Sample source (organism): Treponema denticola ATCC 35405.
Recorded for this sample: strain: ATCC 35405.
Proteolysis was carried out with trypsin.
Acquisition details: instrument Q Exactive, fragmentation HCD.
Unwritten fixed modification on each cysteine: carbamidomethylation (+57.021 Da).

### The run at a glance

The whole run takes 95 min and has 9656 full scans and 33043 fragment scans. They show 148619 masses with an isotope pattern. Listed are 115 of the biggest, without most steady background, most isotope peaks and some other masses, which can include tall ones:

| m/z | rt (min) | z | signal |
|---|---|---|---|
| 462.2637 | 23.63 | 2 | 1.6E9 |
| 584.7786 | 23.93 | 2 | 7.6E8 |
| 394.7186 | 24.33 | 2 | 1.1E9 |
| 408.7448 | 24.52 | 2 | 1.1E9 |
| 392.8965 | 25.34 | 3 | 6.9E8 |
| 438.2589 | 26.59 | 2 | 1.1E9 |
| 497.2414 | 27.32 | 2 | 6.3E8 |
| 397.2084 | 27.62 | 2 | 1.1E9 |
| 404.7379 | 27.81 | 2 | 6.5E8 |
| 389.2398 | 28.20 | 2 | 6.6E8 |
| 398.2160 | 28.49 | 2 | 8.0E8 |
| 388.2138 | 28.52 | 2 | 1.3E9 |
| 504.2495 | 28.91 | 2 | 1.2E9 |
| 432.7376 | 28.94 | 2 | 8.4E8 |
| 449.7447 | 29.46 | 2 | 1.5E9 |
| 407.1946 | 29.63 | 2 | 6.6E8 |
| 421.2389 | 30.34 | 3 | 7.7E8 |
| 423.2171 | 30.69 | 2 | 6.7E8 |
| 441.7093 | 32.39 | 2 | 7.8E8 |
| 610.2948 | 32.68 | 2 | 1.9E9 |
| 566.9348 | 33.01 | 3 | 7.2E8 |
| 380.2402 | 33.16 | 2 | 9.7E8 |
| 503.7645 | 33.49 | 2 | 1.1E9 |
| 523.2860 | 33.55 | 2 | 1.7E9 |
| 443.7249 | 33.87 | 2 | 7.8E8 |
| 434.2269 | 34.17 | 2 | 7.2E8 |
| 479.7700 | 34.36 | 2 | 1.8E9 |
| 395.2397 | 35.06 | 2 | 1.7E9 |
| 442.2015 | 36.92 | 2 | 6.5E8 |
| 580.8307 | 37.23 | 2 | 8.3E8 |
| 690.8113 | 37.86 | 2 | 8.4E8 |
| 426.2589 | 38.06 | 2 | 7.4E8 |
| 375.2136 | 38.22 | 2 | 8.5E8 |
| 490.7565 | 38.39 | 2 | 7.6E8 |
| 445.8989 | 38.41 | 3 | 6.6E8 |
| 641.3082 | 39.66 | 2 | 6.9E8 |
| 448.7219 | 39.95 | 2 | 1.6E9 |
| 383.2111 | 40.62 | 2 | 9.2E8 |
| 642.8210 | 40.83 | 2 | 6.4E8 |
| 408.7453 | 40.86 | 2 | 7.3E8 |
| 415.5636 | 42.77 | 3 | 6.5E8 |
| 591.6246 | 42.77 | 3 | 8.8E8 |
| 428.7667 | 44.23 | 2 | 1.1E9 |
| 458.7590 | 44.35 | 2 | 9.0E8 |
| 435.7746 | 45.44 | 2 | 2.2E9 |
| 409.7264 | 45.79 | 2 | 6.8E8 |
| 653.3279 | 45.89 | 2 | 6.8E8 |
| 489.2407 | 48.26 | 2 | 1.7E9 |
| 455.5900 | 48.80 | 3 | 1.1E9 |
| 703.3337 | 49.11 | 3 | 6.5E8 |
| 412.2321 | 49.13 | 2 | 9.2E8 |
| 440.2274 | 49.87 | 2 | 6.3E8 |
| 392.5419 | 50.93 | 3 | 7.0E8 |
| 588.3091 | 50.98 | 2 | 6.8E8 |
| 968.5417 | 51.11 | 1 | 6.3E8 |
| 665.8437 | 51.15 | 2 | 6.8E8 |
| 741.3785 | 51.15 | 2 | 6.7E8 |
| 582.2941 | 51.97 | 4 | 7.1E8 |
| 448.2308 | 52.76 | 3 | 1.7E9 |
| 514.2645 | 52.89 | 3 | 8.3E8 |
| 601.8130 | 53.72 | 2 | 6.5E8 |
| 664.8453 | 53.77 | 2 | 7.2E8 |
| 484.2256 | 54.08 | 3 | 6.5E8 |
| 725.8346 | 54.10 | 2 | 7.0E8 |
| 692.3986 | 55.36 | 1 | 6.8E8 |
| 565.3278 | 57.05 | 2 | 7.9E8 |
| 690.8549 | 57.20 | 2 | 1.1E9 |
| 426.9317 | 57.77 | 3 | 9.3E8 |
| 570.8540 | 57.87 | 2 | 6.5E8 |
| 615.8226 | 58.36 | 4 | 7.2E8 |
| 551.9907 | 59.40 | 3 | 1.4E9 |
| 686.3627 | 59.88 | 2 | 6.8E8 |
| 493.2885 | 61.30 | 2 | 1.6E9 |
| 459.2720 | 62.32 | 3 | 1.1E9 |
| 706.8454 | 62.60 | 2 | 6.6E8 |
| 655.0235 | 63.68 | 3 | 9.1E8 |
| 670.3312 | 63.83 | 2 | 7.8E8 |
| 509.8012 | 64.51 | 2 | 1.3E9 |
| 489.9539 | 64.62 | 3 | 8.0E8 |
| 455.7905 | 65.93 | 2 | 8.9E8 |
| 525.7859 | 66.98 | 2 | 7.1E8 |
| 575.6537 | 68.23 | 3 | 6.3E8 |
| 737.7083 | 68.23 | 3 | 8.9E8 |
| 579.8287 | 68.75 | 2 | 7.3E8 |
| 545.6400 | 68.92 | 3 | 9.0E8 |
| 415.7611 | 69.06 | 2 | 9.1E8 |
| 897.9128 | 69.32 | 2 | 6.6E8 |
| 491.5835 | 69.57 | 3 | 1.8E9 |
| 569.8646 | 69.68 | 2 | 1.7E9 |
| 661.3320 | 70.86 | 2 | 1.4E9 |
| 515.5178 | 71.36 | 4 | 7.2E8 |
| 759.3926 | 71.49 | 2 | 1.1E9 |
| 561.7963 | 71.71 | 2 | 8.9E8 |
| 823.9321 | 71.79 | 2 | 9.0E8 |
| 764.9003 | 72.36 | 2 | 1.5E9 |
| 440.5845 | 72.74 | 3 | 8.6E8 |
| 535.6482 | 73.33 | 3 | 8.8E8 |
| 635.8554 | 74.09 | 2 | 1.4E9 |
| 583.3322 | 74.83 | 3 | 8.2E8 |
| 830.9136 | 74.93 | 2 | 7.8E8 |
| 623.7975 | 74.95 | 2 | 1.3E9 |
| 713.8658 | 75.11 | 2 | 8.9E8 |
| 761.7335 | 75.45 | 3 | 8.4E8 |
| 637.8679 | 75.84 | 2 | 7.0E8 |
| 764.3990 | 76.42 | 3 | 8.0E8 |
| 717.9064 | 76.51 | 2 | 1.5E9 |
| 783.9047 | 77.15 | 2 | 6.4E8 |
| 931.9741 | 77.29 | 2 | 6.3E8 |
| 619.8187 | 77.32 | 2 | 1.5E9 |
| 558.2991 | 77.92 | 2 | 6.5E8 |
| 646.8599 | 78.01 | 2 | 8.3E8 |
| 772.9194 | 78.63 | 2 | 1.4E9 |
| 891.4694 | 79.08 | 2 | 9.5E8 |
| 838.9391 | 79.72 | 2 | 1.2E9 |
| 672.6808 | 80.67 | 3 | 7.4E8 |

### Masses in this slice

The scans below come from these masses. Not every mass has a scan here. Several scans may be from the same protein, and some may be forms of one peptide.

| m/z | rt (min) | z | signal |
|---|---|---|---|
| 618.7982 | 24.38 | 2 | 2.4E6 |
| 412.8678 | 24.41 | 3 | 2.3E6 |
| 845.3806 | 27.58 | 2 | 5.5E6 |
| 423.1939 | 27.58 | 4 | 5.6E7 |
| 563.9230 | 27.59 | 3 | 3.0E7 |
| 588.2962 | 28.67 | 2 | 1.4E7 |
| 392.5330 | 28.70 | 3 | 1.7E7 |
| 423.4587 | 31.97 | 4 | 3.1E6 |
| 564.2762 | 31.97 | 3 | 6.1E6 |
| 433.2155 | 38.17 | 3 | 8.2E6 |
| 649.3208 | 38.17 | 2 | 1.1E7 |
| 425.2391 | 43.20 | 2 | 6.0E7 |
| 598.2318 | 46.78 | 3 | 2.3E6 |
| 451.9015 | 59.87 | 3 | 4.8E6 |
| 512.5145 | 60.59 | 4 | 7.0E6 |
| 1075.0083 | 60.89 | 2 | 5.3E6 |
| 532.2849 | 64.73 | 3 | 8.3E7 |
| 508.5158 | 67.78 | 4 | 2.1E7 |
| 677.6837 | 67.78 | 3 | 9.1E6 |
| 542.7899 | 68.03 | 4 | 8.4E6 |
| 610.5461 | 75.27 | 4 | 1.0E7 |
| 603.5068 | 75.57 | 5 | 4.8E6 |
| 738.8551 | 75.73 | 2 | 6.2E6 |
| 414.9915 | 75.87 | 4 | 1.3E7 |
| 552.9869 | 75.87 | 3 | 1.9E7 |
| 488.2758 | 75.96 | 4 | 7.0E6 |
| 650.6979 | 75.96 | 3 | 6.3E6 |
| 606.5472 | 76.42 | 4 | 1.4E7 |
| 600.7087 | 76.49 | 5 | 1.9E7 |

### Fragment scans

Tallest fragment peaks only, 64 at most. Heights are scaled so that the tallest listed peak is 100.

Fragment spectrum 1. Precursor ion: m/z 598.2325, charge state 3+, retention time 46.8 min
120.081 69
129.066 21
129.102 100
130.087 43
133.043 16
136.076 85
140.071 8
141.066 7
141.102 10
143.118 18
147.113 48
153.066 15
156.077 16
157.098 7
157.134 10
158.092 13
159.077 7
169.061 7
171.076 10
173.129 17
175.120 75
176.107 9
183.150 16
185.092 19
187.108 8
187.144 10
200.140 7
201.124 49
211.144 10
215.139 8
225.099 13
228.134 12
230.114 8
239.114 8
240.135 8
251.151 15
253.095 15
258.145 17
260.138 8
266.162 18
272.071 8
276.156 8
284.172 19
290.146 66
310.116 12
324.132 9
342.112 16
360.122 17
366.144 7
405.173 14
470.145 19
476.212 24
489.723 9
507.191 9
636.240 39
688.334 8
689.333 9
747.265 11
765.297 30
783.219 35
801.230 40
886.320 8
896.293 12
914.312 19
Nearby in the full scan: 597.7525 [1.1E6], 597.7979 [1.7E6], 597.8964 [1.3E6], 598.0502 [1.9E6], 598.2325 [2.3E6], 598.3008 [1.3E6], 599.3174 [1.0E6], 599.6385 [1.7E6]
Shortlist: not identified

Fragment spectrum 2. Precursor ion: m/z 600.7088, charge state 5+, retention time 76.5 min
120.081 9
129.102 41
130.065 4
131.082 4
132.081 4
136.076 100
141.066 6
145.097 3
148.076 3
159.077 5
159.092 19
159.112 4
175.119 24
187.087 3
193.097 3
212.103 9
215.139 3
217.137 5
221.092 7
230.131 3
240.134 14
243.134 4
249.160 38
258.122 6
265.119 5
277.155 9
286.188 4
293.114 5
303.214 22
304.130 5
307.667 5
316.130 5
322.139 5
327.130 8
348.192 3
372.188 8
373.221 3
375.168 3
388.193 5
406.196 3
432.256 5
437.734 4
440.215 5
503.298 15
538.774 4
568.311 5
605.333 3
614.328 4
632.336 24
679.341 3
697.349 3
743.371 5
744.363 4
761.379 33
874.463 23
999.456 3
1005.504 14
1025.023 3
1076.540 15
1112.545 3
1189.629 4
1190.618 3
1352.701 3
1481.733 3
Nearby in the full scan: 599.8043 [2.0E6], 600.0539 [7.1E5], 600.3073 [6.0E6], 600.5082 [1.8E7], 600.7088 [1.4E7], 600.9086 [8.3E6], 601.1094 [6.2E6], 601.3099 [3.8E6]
Shortlist:
1) IYGTAWEKPNDLKEYLAMLEEAEKR selected as M+2 | high
From: Threonine--tRNA ligase (thrS, Q73NR2)
Identified fragments: 131.082 [internal GT-CO], 136.076 [imm Y], 141.066 [internal GT-H2O], 159.077 [internal GT], 159.092 [imm W], 175.119 [y1], 193.097 [internal YG-CO], 212.103 [internal PN], 215.139 [internal LE-CO], 221.092 [internal YG], 243.134 [internal LE], 249.160 [a2], 258.122 [internal AW], 265.119 [internal EY-CO], 277.155 [b2], 286.188 [y2-NH3], 293.114 [internal EY], 303.214 [y2], 304.130 [internal YGT-H2O], 307.667 [y5-H2O²⁺], 316.130 [internal WE], 322.139 [internal YGT], 327.130 [internal PND], 348.192 [internal YLA], 372.188 [y6-H2O²⁺], 406.196 [internal EYL], 432.256 [y3], 437.734 [y7²⁺], 440.215 [internal PNDL], 503.298 [y4], 538.774 [y9²⁺], 568.311 [internal PNDLK], 614.328 [y5-H2O], 632.336 [y5], 697.349 [internal PNDLKE], 743.371 [y6-H2O], 761.379 [y6], 874.463 [y7], 1005.504 [y8], 1025.023 [y17²⁺], 1076.540 [y9], 1189.629 [y10], 1352.701 [y11], 1481.733 [y12]

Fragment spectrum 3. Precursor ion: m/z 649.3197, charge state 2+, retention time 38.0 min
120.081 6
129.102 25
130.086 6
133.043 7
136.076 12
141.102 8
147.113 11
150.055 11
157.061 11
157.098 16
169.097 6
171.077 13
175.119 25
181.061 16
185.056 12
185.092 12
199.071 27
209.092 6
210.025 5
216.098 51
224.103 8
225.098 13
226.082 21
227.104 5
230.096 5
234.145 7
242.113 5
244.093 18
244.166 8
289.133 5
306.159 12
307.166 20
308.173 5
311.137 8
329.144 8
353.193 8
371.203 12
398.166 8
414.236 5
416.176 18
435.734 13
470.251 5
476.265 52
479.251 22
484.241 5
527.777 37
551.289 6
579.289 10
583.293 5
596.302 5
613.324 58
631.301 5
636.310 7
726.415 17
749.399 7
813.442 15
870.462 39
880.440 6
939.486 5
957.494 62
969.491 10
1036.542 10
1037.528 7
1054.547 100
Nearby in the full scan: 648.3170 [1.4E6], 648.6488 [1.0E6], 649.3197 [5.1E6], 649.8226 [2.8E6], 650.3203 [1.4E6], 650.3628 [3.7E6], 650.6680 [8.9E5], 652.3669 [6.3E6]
Shortlist:
1) NEPSGSLHGIMR | high
From: Threonine--tRNA ligase (thrS, Q73NR2)
Identified fragments: 157.098 [internal PS-CO], 175.119 [y1], 185.092 [internal PS], 209.092 [internal EP-H2O], 216.098 [a2], 224.103 [internal PSG-H2O], 226.082 [b2-H2O], 227.104 [internal EP], 242.113 [internal PSG], 244.093 [b2], 289.133 [y2-NH3], 306.159 [y2], 308.173 [internal LHG], 329.144 [internal PSGS], 435.734 [y8²⁺], 470.251 [y9-H2O²⁺], 476.265 [y4], 479.251 [y9²⁺], 527.777 [y10²⁺], 579.289 [internal PSGSLH], 583.293 [y11-H2O²⁺], 596.302 [y5-NH3], 613.324 [y5], 726.415 [y6], 813.442 [y7], 870.462 [y8], 939.486 [y9-H2O], 957.494 [y9], 1036.542 [y10-H2O], 1037.528 [y10-NH3], 1054.547 [y10]

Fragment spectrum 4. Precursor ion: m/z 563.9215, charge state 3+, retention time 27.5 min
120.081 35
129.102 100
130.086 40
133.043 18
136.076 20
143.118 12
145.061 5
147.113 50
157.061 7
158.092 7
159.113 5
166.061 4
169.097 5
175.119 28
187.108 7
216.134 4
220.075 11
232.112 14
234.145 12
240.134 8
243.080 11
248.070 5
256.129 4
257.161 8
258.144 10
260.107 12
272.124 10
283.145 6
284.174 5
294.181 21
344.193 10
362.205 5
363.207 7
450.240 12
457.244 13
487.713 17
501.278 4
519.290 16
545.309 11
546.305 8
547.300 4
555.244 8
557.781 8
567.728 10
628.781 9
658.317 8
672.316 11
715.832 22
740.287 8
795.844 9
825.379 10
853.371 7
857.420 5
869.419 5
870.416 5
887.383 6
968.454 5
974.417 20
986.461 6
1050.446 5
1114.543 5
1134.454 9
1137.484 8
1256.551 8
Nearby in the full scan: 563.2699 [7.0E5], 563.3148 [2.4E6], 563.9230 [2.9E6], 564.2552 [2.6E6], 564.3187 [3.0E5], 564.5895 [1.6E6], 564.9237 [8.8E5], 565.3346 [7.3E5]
Shortlist:
1) VCSGGDKEREDYFK | high
From: Oligopeptidase F (pepF, Q73JD6)
Identified fragments: 120.081 [imm F], 129.102 [y1-H2O], 130.086 [y1-NH3], 133.043 [imm C(cam)], 136.076 [imm Y], 147.113 [y1], 232.112 [a2], 260.107 [b2], 294.181 [y2], 457.244 [y3], 555.244 [y4-NH3], 557.781 [y8²⁺], 672.316 [y11²⁺], 715.832 [y12²⁺], 795.844 [y13²⁺], 857.420 [y6], 968.454 [y7-H2O], 986.461 [y7]

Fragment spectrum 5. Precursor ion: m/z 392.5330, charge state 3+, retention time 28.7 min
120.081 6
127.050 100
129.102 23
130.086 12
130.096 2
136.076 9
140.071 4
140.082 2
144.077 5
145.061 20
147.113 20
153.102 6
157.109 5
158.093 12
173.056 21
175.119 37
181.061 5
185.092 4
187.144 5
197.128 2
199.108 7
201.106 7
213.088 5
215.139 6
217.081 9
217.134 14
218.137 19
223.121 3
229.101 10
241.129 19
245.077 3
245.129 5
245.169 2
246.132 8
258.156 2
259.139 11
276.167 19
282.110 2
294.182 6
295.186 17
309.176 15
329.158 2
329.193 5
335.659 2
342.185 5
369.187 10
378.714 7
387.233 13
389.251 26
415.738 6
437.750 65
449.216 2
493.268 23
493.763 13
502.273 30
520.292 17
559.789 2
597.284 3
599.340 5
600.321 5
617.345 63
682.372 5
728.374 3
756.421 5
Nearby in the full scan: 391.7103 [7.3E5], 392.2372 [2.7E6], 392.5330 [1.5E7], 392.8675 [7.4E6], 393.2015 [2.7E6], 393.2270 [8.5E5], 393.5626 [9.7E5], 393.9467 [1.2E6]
Shortlist:
1) GDETRPMLTR | high
From: Threonine--tRNA ligase (thrS, Q73NR2)
Identified fragments: 145.061 [a2], 157.109 [y1-H2O], 158.093 [y1-NH3], 173.056 [b2], 175.119 [y1], 187.144 [internal LT-CO], 197.128 [internal LT-H2O], 201.106 [internal PM-CO], 215.139 [internal LT], 217.081 [internal DE-CO], 229.101 [internal PM], 245.077 [internal DE], 258.156 [y2-H2O], 259.139 [y2-NH3], 276.167 [y2], 309.176 [y5²⁺], 342.185 [internal PML], 378.714 [y6-NH3²⁺], 389.251 [y3], 437.750 [y7²⁺], 493.268 [y8-H2O²⁺], 493.763 [y8-NH3²⁺], 502.273 [y8²⁺], 520.292 [y4], 559.789 [y9²⁺], 599.340 [y5-H2O], 600.321 [y5-NH3], 617.345 [y5], 756.421 [y6-NH3]

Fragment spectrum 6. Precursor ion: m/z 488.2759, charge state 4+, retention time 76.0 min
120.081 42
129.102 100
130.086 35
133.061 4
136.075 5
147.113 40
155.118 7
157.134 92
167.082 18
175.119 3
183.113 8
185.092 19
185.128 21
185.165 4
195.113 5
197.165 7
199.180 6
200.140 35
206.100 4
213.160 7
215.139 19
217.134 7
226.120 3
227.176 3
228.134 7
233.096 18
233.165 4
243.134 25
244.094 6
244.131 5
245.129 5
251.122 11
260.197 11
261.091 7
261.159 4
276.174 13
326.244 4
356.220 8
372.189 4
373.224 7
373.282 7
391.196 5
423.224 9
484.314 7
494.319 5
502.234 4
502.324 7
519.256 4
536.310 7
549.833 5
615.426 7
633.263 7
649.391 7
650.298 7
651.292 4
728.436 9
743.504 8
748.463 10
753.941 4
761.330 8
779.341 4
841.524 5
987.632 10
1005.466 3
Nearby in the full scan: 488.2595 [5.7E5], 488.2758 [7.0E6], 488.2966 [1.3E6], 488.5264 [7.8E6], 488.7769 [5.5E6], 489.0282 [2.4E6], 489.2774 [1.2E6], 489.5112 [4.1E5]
Shortlist:
1) ALEMFKDQPFKIELIK | fairly high
From: Threonine--tRNA ligase (thrS, Q73NR2)
Identified fragments: 120.081 [imm F], 129.102 [y1-H2O], 130.086 [y1-NH3], 147.113 [y1], 157.134 [a2], 185.128 [b2], 260.197 [y2], 356.220 [internal IEL], 372.189 [internal KDQ], 373.224 [internal PFK], 373.282 [y3], 391.196 [internal FKD], 484.314 [y4-H2O], 494.319 [y8²⁺], 502.324 [y4], 519.256 [internal FKDQ], 549.833 [y9-NH3²⁺], 728.436 [internal PFKIEL], 743.504 [y6], 987.632 [y8]

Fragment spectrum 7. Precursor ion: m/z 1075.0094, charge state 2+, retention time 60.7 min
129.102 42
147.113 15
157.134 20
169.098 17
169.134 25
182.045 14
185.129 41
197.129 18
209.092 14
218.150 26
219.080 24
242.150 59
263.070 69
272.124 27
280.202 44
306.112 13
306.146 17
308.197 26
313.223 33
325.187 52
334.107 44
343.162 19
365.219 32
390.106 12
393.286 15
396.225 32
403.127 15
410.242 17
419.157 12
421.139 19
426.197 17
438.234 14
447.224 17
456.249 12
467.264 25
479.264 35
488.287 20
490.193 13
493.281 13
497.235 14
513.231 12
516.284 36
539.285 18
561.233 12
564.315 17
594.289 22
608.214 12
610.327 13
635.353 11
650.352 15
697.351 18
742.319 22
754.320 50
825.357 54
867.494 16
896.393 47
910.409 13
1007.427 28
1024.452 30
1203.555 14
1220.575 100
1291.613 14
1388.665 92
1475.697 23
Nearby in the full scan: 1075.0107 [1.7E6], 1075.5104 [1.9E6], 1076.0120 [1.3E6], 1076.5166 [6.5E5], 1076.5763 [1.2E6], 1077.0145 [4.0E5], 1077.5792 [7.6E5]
Shortlist:
1) LAGVDM[+15.9949]ASPAPVQAACDNFAK | high
From: Oligopeptidase F (pepF, Q73JD6)
Identified fragments: 129.102 [y1-H2O], 147.113 [y1], 157.134 [a2], 169.098 [internal PA], 169.134 [internal PV-CO], 185.129 [b2], 197.129 [internal PV], 218.150 [y2], 219.080 [internal M[+15.9949]A], 242.150 [b3], 263.070 [internal DM[+15.9949]], 272.124 [internal GVD], 306.112 [internal M[+15.9949]AS], 325.187 [internal PVQ], 334.107 [internal DM[+15.9949]A], 343.162 [internal AGVD], 365.219 [y3], 390.106 [internal CDN], 396.225 [internal APVQ], 419.157 [internal GVDM[+15.9949]], 421.139 [internal DM[+15.9949]AS], 438.234 [b5-H2O], 456.249 [b5], 467.264 [internal PVQAA], 479.264 [y4], 493.281 [internal PAPVQ], 539.285 [b6-CH4SO], 564.315 [internal PAPVQA], 594.289 [y5], 697.351 [b8-CH4SO], 754.320 [y6], 825.357 [y7], 896.393 [y8], 1007.427 [y9-NH3], 1024.452 [y9], 1203.555 [y11-NH3], 1220.575 [y11], 1291.613 [y12], 1388.665 [y13], 1475.697 [y14]

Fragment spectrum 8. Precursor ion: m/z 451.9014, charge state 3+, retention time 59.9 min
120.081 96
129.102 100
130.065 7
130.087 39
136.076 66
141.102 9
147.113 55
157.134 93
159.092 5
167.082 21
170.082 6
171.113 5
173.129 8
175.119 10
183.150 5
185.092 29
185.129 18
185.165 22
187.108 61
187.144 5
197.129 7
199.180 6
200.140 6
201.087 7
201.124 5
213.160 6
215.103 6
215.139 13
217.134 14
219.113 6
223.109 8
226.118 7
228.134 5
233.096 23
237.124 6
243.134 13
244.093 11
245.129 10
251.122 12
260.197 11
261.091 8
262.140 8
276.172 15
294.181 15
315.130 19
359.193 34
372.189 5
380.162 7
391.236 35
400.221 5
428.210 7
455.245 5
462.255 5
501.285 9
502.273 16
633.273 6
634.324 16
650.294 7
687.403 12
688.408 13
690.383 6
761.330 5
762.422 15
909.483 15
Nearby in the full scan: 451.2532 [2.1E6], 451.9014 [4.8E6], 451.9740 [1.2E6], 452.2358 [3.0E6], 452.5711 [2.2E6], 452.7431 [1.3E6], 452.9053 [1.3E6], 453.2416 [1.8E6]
Relative to scan 6, this peptide measures about 596.39 Da lighter. Recurring here: scan 6's b2 and y1. Moved by the same mass: scan 6's y8 to 391.236 (y3 here).
Shortlist:
1) ALEMFKDQPFK | high
From: Threonine--tRNA ligase (thrS, Q73NR2)
Identified fragments: 120.081 [imm F], 129.102 [y1-H2O], 130.087 [y1-NH3], 147.113 [y1], 157.134 [a2], 185.129 [b2], 276.172 [y2-H2O], 294.181 [y2], 372.189 [internal KDQ], 391.236 [y3], 455.245 [y7²⁺], 501.285 [y4-H2O], 502.273 [y4-NH3], 634.324 [y5], 762.422 [y6], 909.483 [y7]

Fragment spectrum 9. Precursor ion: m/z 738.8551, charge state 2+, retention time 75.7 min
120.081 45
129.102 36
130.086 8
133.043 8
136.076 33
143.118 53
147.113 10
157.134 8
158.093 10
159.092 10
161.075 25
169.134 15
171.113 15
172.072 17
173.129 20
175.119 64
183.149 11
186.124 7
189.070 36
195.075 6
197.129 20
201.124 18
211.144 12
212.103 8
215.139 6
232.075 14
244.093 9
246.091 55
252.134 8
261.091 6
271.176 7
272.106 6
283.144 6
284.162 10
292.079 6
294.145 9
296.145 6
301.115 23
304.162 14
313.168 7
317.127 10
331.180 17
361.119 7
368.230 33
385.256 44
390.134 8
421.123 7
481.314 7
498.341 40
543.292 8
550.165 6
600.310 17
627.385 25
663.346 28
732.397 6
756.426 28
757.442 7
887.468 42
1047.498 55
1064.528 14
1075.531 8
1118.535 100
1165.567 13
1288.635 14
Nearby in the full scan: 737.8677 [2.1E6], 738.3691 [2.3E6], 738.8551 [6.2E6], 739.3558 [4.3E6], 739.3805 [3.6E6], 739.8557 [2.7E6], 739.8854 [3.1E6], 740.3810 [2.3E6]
Shortlist:
1) GMGIACMEELPLR | high
From: Conserved domain protein (TDE_0522, Q73QC1)
Identified fragments: 133.043 [imm C(cam)], 143.118 [internal GI-CO], 158.093 [y1-NH3], 161.075 [a2], 171.113 [internal GI], 175.119 [y1], 183.149 [internal LP-CO], 189.070 [b2], 211.144 [internal LP], 232.075 [internal AC], 246.091 [b3], 261.091 [internal ME], 271.176 [y2-NH3], 292.079 [internal CM], 368.230 [y3-NH3], 385.256 [y3], 390.134 [internal MEE], 421.123 [internal CME], 481.314 [y4-NH3], 498.341 [y4], 550.165 [internal CMEE], 627.385 [y5], 756.426 [y6], 887.468 [y7], 1047.498 [y8], 1118.535 [y9], 1288.635 [y11]

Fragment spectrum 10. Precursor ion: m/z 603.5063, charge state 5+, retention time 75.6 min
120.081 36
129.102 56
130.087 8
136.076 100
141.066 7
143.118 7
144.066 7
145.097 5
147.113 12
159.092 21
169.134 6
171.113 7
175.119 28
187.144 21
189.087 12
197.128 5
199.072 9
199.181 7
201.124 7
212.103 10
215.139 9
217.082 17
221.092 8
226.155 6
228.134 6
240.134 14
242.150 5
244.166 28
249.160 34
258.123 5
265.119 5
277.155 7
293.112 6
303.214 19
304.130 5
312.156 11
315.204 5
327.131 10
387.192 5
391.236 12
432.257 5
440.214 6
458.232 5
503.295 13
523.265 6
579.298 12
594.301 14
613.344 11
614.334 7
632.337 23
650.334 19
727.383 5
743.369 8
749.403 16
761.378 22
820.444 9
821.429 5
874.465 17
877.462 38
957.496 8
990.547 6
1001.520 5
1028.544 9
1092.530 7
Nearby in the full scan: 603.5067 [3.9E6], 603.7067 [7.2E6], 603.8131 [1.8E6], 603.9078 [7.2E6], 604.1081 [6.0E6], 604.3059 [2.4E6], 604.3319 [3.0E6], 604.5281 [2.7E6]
Shortlist:
1) IYGTAWEKPNDLKEYLAM[+15.9949]LEEAEKR | fairly high
From: Threonine--tRNA ligase (thrS, Q73NR2)
Identified fragments: 136.076 [imm Y], 159.092 [imm W], 175.119 [y1], 249.160 [a2], 277.155 [b2], 303.214 [y2], 327.131 [internal PND], 432.257 [y3], 440.214 [internal PNDL], 503.295 [y4], 632.337 [y5], 743.369 [y6-H2O], 761.378 [y6], 874.465 [y7], 957.496 [y8-CH4SO], 1028.544 [y9-CH4SO], 1092.530 [y9]
Likely also present: DTIGAVAGMFPK (2+, m/z 603.81): 147.113 [y1], 217.082 [b2], 244.166 [y2], 391.236 [y3], 579.298 [y5], 650.334 [y6], 749.403 [y7], 820.444 [y8], 877.462 [y9], 990.547 [y10]

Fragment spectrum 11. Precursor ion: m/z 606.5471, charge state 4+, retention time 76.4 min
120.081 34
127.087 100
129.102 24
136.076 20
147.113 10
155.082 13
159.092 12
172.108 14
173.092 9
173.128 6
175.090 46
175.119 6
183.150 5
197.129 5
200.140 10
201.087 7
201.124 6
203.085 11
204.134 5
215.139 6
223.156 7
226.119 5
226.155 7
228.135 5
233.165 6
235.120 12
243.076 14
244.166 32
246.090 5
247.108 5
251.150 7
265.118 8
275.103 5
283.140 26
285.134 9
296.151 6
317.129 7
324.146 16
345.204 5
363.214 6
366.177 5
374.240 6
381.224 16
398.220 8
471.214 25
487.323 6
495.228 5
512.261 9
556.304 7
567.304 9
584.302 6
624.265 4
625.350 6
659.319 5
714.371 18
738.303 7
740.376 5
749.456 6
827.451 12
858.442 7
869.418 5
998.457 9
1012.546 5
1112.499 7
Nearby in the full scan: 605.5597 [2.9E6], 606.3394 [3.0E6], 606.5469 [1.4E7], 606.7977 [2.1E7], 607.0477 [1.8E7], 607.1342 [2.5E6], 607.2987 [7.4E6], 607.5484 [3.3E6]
Shortlist:
1) AMNLFHIDEENPGQIFWHPK | fairly high
From: Threonine--tRNA ligase (thrS, Q73NR2)
Identified fragments: 120.081 [imm F], 129.102 [y1-H2O], 147.113 [y1], 159.092 [imm W], 175.090 [a2], 203.085 [b2], 226.155 [y2-H2O], 244.166 [y2], 283.140 [internal PGQ], 317.129 [b3], 363.214 [y3-H2O], 366.177 [internal HID], 381.224 [y3], 398.220 [internal LFH], 471.214 [internal FWH], 512.261 [internal NLFH], 567.304 [y4], 584.302 [internal IFWH], 714.371 [y5], 827.451 [y6], 1012.546 [y8]

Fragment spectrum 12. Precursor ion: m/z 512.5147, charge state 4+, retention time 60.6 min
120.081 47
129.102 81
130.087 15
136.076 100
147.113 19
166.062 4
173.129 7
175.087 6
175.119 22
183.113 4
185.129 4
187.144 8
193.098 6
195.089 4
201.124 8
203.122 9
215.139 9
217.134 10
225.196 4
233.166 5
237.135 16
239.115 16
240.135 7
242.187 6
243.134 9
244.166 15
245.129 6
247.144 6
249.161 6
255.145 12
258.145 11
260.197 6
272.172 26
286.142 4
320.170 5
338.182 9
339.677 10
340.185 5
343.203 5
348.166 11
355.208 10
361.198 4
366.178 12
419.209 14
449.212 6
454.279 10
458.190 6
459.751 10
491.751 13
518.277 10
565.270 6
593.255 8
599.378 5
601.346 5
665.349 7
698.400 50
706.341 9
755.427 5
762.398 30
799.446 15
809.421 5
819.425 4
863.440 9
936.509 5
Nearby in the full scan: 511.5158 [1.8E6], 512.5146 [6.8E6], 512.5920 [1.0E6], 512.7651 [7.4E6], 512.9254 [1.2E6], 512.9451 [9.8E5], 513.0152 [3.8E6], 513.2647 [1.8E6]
Shortlist:
1) IKEDGYLEVHTPFVM[+15.9949]PR | high
From: Threonine--tRNA ligase (thrS, Q73NR2)
Identified fragments: 120.081 [imm F], 136.076 [imm Y], 175.119 [y1], 242.187 [b2], 255.145 [y2-NH3], 272.172 [y2], 320.170 [internal VHT-H2O], 338.182 [internal VHT], 348.166 [internal EVH-H2O], 355.208 [y3-CH4SO], 366.178 [internal EVH], 419.209 [y3], 454.279 [y4-CH4SO], 491.751 [y8-H2O²⁺], 518.277 [y4], 601.346 [y5-CH4SO], 665.349 [y5], 698.400 [y6-CH4SO], 706.341 [b6], 762.398 [y6], 799.446 [y7-CH4SO], 819.425 [b7], 863.440 [y7], 936.509 [y8-CH4SO]

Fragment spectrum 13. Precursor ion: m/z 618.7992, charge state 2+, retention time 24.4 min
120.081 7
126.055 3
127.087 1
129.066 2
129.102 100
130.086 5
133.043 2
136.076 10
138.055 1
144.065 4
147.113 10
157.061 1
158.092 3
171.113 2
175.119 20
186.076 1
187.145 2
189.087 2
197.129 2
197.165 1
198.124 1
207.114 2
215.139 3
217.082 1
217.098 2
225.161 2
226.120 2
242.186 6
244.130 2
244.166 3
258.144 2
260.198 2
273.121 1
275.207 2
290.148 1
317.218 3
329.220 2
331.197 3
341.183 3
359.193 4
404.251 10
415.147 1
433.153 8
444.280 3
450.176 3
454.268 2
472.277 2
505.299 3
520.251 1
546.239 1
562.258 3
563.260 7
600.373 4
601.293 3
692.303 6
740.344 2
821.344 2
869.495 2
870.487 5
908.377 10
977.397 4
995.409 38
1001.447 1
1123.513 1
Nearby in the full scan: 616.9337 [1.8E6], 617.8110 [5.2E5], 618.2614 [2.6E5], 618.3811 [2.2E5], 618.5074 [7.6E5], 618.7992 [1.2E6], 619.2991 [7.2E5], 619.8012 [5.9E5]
Shortlist:
1) LKSSEEICDR | high
From: Conserved domain protein (TDE_0522, Q73QC1)
Identified fragments: 133.043 [imm C(cam)], 158.092 [y1-NH3], 175.119 [y1], 225.161 [b2-NH3], 242.186 [b2], 273.121 [y2-NH3], 290.148 [y2], 329.220 [b3], 433.153 [y3-NH3], 450.176 [y3], 546.239 [y4-NH3], 562.258 [y9²⁺], 563.260 [y4], 692.303 [y5], 821.344 [y6], 908.377 [y7], 977.397 [y8-H2O], 995.409 [y8], 1123.513 [y9]

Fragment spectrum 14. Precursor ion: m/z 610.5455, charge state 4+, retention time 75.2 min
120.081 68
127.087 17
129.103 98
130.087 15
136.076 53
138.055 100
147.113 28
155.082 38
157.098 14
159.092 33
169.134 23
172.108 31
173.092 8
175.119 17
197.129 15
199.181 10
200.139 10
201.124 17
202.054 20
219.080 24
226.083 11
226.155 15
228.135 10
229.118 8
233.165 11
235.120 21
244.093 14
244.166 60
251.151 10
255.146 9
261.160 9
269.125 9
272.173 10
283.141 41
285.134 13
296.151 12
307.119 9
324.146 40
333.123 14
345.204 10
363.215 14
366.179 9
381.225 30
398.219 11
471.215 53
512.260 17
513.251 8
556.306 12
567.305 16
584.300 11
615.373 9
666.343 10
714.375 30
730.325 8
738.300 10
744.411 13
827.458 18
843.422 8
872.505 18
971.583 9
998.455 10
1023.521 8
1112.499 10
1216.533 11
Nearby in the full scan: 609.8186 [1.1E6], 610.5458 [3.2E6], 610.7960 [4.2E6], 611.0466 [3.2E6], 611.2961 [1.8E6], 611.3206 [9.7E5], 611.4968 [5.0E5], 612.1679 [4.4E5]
Relative to scan 11, the neutral mass is about 15.99 Da heavier. Recurring here: scan 11's y1, y2, y3, y4, y5 and y6. Moved by the same mass: that scan's b2 to 219.080, b3 to 333.123.
Shortlist:
1) AM[+15.9949]NLFHIDEENPGQIFWHPK | high
From: Threonine--tRNA ligase (thrS, Q73NR2)
Identified fragments: 120.081 [imm F], 129.103 [y1-H2O], 130.087 [y1-NH3], 147.113 [y1], 155.082 [b2-CH4SO], 159.092 [imm W], 219.080 [b2], 226.155 [y2-H2O], 244.166 [y2], 269.125 [b3-CH4SO], 283.141 [internal PGQ], 333.123 [b3], 363.215 [y3-H2O], 366.179 [internal HID], 381.225 [y3], 398.219 [internal LFH], 471.215 [b8-NH3²⁺], 512.260 [internal NLFH], 567.305 [y4], 584.300 [internal IFWH], 714.375 [y5], 827.458 [y6], 843.422 [b7], 1216.533 [b10]

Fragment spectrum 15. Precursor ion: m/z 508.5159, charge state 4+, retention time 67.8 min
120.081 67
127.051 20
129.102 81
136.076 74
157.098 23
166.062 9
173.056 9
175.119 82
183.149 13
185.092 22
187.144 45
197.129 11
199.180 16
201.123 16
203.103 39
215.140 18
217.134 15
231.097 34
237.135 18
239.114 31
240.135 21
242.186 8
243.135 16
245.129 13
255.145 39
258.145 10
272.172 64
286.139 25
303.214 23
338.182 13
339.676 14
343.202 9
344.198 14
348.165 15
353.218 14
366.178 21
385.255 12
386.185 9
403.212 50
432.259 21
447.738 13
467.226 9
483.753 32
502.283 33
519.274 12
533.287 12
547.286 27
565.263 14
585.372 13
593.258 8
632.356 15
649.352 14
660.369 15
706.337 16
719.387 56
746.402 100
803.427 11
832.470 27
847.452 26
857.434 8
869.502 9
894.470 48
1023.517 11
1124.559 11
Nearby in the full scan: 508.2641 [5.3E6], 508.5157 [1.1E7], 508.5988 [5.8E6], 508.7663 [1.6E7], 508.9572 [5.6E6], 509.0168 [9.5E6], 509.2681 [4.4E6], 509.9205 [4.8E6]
Relative to scan 12, this peptide measures about 16.00 Da lighter. The peaks in common include that scan's b2, b6, y1 and y2. Moved by the same mass: that scan's y3 to 403.212, y4 to 502.283, y5 to 649.352, y6 to 746.402, y7 to 847.452.
Shortlist:
1) IKEDGYLEVHTPFVMPR | high
From: Threonine--tRNA ligase (thrS, Q73NR2)
Identified fragments: 120.081 [imm F], 136.076 [imm Y], 175.119 [y1], 215.140 [internal LE-CO], 217.134 [internal PF-CO], 237.135 [internal VH], 239.114 [internal HT], 240.135 [internal KE-H2O], 242.186 [b2], 243.135 [internal LE], 245.129 [internal PF], 255.145 [y2-NH3], 258.145 [internal KE], 272.172 [y2], 338.182 [internal VHT], 344.198 [internal PFV], 348.165 [internal EVH-H2O], 353.218 [b3-H2O], 366.178 [internal EVH], 386.185 [y3-NH3], 403.212 [y3], 467.226 [internal EVHT], 483.753 [y8-H2O²⁺], 502.283 [y4], 533.287 [y9-H2O²⁺], 649.352 [y5], 706.337 [b6], 746.402 [y6], 847.452 [y7]
Likely also present: GDLITEFSLDEKR (3+, m/z 508.26): 173.056 [b2], 286.139 [b3], 303.214 [y2], 432.259 [y3], 547.286 [y4], 660.369 [y5], 894.470 [y7], 1023.517 [y8], 1124.559 [y9]

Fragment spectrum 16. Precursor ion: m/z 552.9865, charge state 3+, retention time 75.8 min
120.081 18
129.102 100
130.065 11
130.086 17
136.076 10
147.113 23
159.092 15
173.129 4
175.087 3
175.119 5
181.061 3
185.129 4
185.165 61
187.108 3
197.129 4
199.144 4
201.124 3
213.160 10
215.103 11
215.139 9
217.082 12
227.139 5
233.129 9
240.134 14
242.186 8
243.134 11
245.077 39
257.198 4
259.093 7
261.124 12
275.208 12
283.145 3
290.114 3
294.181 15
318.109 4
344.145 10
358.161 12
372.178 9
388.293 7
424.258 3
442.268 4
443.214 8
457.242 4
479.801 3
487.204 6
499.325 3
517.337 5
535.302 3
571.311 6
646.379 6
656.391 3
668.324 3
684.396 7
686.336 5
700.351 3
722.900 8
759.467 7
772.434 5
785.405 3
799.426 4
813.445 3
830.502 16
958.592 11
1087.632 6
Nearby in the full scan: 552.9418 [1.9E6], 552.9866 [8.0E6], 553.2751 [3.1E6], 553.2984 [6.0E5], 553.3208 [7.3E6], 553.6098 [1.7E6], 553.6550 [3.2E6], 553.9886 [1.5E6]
Shortlist:
1) IVDELEKALEELKK | high
From: Oligopeptidase F (pepF, Q73JD6)
Identified fragments: 129.102 [y1-H2O], 130.086 [y1-NH3], 147.113 [y1], 185.165 [a2], 213.160 [b2], 257.198 [y2-H2O], 275.208 [y2], 344.145 [internal VDE], 358.161 [internal DEL], 372.178 [internal ELE], 388.293 [y3], 442.268 [internal LEKA], 443.214 [internal ALEE], 479.801 [y8²⁺], 487.204 [internal DELE], 499.325 [y4-H2O], 517.337 [y4], 646.379 [y5], 722.900 [y12²⁺], 759.467 [y6], 772.434 [y13²⁺], 830.502 [y7], 958.592 [y8], 1087.632 [y9]

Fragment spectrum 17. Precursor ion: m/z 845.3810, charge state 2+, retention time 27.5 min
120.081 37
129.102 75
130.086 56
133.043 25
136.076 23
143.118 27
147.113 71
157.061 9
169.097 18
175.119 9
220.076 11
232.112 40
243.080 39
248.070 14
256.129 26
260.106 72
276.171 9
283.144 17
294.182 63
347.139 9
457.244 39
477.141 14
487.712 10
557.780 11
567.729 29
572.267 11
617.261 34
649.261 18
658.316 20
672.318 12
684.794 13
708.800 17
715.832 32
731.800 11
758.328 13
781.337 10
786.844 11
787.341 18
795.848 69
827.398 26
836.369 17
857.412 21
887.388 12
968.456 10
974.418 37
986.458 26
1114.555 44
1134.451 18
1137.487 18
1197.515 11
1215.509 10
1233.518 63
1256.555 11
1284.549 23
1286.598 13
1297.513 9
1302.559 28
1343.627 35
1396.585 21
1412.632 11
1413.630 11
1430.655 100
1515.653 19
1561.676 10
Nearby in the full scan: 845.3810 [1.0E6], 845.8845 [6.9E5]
Same neutral mass as scan 4, at another charge and at about the same time. The peaks in common include scan 4's y2, y3, y6, y7, y8²⁺, y11²⁺, y12²⁺ and y13²⁺.
Shortlist:
1) VCSGGDKEREDYFK | high
From: Oligopeptidase F (pepF, Q73JD6)
Identified fragments: 120.081 [imm F], 129.102 [y1-H2O], 130.086 [y1-NH3], 133.043 [imm C(cam)], 136.076 [imm Y], 147.113 [y1], 220.076 [internal CS-CO], 232.112 [a2], 248.070 [internal CS], 260.106 [b2], 276.171 [y2-H2O], 294.182 [y2], 347.139 [b3], 457.244 [y3], 557.780 [y8²⁺], 572.267 [y4], 617.261 [b11²⁺], 672.318 [y11²⁺], 715.832 [y12²⁺], 786.844 [y13-H2O²⁺], 787.341 [y13-NH3²⁺], 795.848 [y13²⁺], 836.369 [p-H2O²⁺], 857.412 [y6], 968.456 [y7-H2O], 986.458 [y7], 1114.555 [y8], 1215.509 [b11-H2O], 1233.518 [b11], 1286.598 [y10], 1343.627 [y11], 1396.585 [b12], 1413.630 [y12-NH3], 1430.655 [y12]

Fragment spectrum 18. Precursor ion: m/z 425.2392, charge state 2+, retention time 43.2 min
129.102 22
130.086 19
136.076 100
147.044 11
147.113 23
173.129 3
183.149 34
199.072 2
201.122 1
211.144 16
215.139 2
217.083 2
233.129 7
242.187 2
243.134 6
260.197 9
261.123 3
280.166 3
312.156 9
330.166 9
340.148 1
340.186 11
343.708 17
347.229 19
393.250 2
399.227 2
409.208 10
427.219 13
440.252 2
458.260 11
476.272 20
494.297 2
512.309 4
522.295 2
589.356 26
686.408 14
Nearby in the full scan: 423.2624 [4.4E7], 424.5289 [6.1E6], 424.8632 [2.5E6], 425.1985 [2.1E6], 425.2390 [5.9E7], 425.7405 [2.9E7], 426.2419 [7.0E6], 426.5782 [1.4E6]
Shortlist:
1) YPIESLK | high
From: Oligopeptidase F (pepF, Q73JD6)
Identified fragments: 129.102 [y1-H2O], 130.086 [y1-NH3], 136.076 [imm Y], 147.113 [y1], 173.129 [internal SL-CO], 183.149 [internal PI-CO], 199.072 [internal ES-H2O], 201.122 [internal SL], 211.144 [internal PI], 215.139 [internal IE-CO], 217.083 [internal ES], 233.129 [a2], 242.187 [y2-H2O], 243.134 [internal IE], 260.197 [y2], 261.123 [b2], 312.156 [internal IES-H2O], 330.166 [internal IES], 340.186 [internal PIE], 343.708 [y6²⁺], 347.229 [y3], 427.219 [internal PIES], 458.260 [y4-H2O], 476.272 [y4], 589.356 [y5], 686.408 [y6]

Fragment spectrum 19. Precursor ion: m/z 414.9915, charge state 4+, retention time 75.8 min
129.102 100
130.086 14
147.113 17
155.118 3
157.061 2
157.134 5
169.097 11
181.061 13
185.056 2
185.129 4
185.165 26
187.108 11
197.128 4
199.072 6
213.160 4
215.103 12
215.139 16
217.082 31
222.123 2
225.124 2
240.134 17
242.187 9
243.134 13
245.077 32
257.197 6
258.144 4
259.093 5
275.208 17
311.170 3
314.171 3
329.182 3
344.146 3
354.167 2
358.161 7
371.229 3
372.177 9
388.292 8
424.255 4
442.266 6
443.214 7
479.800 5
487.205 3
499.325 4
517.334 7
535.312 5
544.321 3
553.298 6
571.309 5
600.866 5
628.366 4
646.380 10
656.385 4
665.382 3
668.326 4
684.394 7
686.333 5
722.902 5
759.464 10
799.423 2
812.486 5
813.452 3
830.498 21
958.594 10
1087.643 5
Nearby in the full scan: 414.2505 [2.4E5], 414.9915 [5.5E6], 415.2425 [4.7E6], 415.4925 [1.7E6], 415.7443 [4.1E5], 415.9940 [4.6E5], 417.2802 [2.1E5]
The same neutral mass as scan 16, in a different charge state and at about the same time. Recurring here: that scan's y4, y5, y6, y7, y8, y8²⁺, y9 and y12²⁺.
Shortlist:
1) IVDELEKALEELKK | high
From: Oligopeptidase F (pepF, Q73JD6)
Identified fragments: 129.102 [y1-H2O], 130.086 [y1-NH3], 147.113 [y1], 185.165 [a2], 213.160 [b2], 257.197 [y2-H2O], 275.208 [y2], 311.170 [internal EKA-H2O], 314.171 [internal ALE], 329.182 [internal EKA], 344.146 [internal VDE], 354.167 [internal ELE-H2O], 358.161 [internal DEL], 371.229 [y6-H2O²⁺], 372.177 [internal ELE], 388.292 [y3], 442.266 [internal LEKA], 443.214 [internal ALEE], 479.800 [y8²⁺], 487.205 [internal DELE], 499.325 [y4-H2O], 517.334 [y4], 535.312 [y9-H2O²⁺], 544.321 [y9²⁺], 600.866 [y10²⁺], 628.366 [y5-H2O], 646.380 [y5], 656.385 [y11-H2O²⁺], 665.382 [y11²⁺], 722.902 [y12²⁺], 759.464 [y6], 812.486 [y7-H2O], 830.498 [y7], 958.594 [y8], 1087.643 [y9]

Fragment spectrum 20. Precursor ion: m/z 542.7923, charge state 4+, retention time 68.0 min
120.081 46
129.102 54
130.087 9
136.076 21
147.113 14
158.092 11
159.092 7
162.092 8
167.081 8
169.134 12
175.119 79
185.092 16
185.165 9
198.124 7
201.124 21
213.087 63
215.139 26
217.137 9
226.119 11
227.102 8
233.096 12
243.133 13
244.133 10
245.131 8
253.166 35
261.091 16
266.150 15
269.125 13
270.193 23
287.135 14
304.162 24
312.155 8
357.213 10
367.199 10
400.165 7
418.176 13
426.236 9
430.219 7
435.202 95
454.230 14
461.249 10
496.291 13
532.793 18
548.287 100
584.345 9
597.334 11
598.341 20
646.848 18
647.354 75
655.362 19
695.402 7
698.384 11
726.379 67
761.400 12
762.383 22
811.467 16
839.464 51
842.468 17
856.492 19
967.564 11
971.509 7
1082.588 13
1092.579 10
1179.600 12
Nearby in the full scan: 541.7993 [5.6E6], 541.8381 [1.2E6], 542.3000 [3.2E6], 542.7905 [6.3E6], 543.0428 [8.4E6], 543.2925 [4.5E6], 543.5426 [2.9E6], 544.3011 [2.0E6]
Shortlist:
1) LRPETEIKDLNPDVLMER | high
From: Conserved domain protein (TDE_0522, Q73QC1)
Identified fragments: 158.092 [y1-NH3], 175.119 [y1], 185.092 [internal PD-CO], 213.087 [internal PD], 215.139 [internal EI-CO], 217.137 [internal LM-CO], 227.102 [internal PE], 233.096 [internal ME-CO], 243.133 [internal EI], 245.131 [internal LM], 253.166 [b2-NH3], 261.091 [internal ME], 270.193 [b2], 287.135 [y2-NH3], 304.162 [y2], 312.155 [internal PDV], 357.213 [internal IKD], 418.176 [y3-NH3], 430.219 [y7²⁺], 435.202 [y3], 496.291 [b4], 532.793 [b9-H2O²⁺], 548.287 [y4], 597.334 [b5], 598.341 [b10²⁺], 646.848 [b11-NH3²⁺], 647.354 [y5], 655.362 [b11²⁺], 698.384 [a6], 726.379 [b6], 761.400 [b13²⁺], 762.383 [y6], 811.467 [a7], 839.464 [b7], 967.564 [b8], 1082.588 [b9]

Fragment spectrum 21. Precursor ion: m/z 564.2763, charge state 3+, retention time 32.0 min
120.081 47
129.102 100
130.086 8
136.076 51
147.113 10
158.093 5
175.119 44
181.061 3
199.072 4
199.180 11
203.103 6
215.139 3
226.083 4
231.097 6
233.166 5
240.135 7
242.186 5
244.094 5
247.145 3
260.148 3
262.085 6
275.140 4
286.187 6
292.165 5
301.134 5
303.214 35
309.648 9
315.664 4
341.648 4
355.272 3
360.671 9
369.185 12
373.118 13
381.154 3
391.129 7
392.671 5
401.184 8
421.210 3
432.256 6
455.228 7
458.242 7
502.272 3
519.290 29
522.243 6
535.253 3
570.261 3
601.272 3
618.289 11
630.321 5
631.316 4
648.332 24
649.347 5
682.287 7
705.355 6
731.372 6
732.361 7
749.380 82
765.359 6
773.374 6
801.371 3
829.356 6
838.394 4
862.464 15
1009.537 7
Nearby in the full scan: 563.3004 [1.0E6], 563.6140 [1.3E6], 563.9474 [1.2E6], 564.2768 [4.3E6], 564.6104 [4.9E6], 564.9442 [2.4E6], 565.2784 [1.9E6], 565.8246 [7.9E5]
Shortlist:
1) YKENM[+15.9949]FITESEKR | high
From: Threonine--tRNA ligase (thrS, Q73NR2)
Identified fragments: 120.081 [imm F], 136.076 [imm Y], 158.093 [y1-NH3], 175.119 [y1], 203.103 [internal TE-CO], 215.139 [internal IT], 226.083 [internal EN-H2O], 231.097 [internal TE], 244.094 [internal EN], 260.148 [y4²⁺], 262.085 [internal NM[+15.9949]], 275.140 [b2-NH3], 286.187 [y2-NH3], 292.165 [b2], 303.214 [y2], 315.664 [y5-H2O²⁺], 341.648 [b5²⁺], 373.118 [internal ENM[+15.9949]-H2O], 391.129 [internal ENM[+15.9949]], 421.210 [b3], 432.256 [y3], 519.290 [y4], 522.243 [b8²⁺], 535.253 [b4], 618.289 [b5-CH4SO], 630.321 [y5-H2O], 648.332 [y5], 682.287 [b5], 731.372 [y6-H2O], 749.380 [y6], 765.359 [b6-CH4SO], 829.356 [b6], 862.464 [y7], 1009.537 [y8]

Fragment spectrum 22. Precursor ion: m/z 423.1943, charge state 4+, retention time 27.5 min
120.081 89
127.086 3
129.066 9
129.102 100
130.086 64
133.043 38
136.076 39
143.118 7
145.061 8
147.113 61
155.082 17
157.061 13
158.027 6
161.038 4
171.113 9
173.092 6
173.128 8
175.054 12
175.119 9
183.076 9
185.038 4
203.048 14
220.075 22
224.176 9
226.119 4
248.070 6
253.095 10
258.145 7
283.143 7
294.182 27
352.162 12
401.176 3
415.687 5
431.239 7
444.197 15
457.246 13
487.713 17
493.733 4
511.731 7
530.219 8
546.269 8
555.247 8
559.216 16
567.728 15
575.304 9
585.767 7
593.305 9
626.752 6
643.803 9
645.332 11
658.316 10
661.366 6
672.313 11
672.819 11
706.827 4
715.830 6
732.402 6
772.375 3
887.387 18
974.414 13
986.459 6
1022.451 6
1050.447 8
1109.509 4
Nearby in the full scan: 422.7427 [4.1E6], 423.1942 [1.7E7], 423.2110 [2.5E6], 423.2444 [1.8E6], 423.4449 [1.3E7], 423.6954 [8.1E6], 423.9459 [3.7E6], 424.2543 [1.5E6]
The same neutral mass as scan 17, in a different charge state and at about the same time. Recurring here: scan 17's y1, y2, y3, y7, y11²⁺ and y12²⁺.
Shortlist:
1) VCSGGDKEREDYFK | high
From: Oligopeptidase F (pepF, Q73JD6)
Identified fragments: 120.081 [imm F], 129.102 [y1-H2O], 130.086 [y1-NH3], 133.043 [imm C(cam)], 136.076 [imm Y], 147.113 [y1], 294.182 [y2], 401.176 [internal RED], 457.246 [y3], 493.733 [y7²⁺], 530.219 [internal ERED], 555.247 [y4-NH3], 643.803 [y10²⁺], 672.313 [y11²⁺], 672.819 [y11²⁺ iso1], 706.827 [y12-H2O²⁺], 715.830 [y12²⁺], 986.459 [y7]

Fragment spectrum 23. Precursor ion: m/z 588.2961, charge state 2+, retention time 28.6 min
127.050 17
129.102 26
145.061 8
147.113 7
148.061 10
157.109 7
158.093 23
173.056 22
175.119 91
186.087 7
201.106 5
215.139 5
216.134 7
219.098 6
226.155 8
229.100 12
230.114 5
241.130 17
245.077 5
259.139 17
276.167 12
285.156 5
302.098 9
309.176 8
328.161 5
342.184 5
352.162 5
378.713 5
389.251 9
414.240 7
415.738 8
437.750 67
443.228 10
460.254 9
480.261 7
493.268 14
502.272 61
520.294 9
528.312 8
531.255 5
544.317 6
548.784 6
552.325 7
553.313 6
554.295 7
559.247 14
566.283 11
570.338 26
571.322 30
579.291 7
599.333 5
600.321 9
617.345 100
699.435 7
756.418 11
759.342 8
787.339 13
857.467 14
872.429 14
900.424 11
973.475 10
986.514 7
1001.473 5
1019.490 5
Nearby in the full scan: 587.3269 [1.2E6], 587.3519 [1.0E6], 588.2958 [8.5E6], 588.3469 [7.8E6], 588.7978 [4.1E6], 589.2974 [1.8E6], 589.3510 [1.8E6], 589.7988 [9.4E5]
The same neutral mass as scan 5, in a different charge state and at about the same time. Shared peaks include scan 5's y1, y2, y3, y4, y5, y5²⁺, y7²⁺ and y8²⁺.
Shortlist:
1) GDETRPMLTR | high
From: Threonine--tRNA ligase (thrS, Q73NR2)
Identified fragments: 145.061 [a2], 157.109 [y1-H2O], 158.093 [y1-NH3], 173.056 [b2], 175.119 [y1], 201.106 [internal PM-CO], 215.139 [internal LT], 229.100 [internal PM], 245.077 [internal DE], 259.139 [y2-NH3], 276.167 [y2], 302.098 [b3], 309.176 [y5²⁺], 342.184 [internal PML], 378.713 [y6-NH3²⁺], 389.251 [y3], 437.750 [y7²⁺], 493.268 [y8-H2O²⁺], 502.272 [y8²⁺], 520.294 [y4], 531.255 [a5], 559.247 [b5], 579.291 [p-H2O²⁺], 599.333 [y5-H2O], 600.321 [y5-NH3], 617.345 [y5], 756.418 [y6-NH3], 759.342 [a7], 787.339 [b7], 857.467 [y7-NH3], 872.429 [a8], 900.424 [b8], 973.475 [a9], 986.514 [y8-NH3], 1001.473 [b9]

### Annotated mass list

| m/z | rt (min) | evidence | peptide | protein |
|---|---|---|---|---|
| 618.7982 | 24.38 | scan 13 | LKSSEEICDR | Conserved domain protein (Q73QC1) |
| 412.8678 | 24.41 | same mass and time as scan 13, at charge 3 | LKSSEEICDR | Conserved domain protein (Q73QC1) |
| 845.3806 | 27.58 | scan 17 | VCSGGDKEREDYFK | pepF |
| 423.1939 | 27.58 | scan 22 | VCSGGDKEREDYFK | pepF |
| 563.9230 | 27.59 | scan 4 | VCSGGDKEREDYFK | pepF |
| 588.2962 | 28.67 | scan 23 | GDETRPMLTR | thrS |
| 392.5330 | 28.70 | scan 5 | GDETRPMLTR | thrS |
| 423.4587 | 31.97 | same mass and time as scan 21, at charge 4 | YKENM[+15.9949]FITESEKR | thrS |
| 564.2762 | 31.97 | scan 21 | YKENM[+15.9949]FITESEKR | thrS |
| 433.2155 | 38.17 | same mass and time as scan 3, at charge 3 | NEPSGSLHGIMR | thrS |
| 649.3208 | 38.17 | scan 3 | NEPSGSLHGIMR | thrS |
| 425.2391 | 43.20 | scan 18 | YPIESLK | pepF |
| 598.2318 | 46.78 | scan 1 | unlabelled | - |
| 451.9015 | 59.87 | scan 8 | ALEMFKDQPFK | thrS |
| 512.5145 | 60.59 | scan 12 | IKEDGYLEVHTPFVM[+15.9949]PR | thrS |
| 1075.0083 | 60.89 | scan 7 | LAGVDM[+15.9949]ASPAPVQAACDNFAK | pepF |
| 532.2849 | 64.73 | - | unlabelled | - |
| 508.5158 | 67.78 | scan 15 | IKEDGYLEVHTPFVMPR | thrS |
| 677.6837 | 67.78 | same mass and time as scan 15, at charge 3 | IKEDGYLEVHTPFVMPR | thrS |
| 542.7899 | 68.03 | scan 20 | LRPETEIKDLNPDVLMER | Conserved domain protein (Q73QC1) |
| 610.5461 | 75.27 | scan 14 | AM[+15.9949]NLFHIDEENPGQIFWHPK | thrS |
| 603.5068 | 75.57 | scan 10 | IYGTAWEKPNDLKEYLAM[+15.9949]LEEAEKR | thrS |
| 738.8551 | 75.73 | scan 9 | GMGIACMEELPLR | Conserved domain protein (Q73QC1) |
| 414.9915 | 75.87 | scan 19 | IVDELEKALEELKK | pepF |
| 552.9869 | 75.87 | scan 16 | IVDELEKALEELKK | pepF |
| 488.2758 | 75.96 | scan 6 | ALEMFKDQPFKIELIK | thrS |
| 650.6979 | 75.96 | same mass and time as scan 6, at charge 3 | ALEMFKDQPFKIELIK | thrS |
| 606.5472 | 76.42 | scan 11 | AMNLFHIDEENPGQIFWHPK | thrS |
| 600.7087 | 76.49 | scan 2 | IYGTAWEKPNDLKEYLAMLEEAEKR selected as M+2 | thrS |

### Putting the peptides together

- Scans 2, 3, 5, 6, 8, 10, 11, 12, 14, 15, 21 and 23: 8 peptides of Threonine--tRNA ligase (thrS, Q73NR2). These scans cover residues 87-102, 150-184, 192-211, 227-243, 255-267 and 306-317 of its 585 residues.
- Scans 4, 7, 16, 17, 18, 19 and 22: 4 peptides of Oligopeptidase F (pepF, Q73JD6). These scans cover residues 566-579 and 588-629 of its 629 residues.
- Scans 9, 13 and 20: 3 peptides of Conserved domain protein (TDE_0522, Q73QC1). These scans cover residues 18-30, 38-47 and 183-200 of its 221 residues.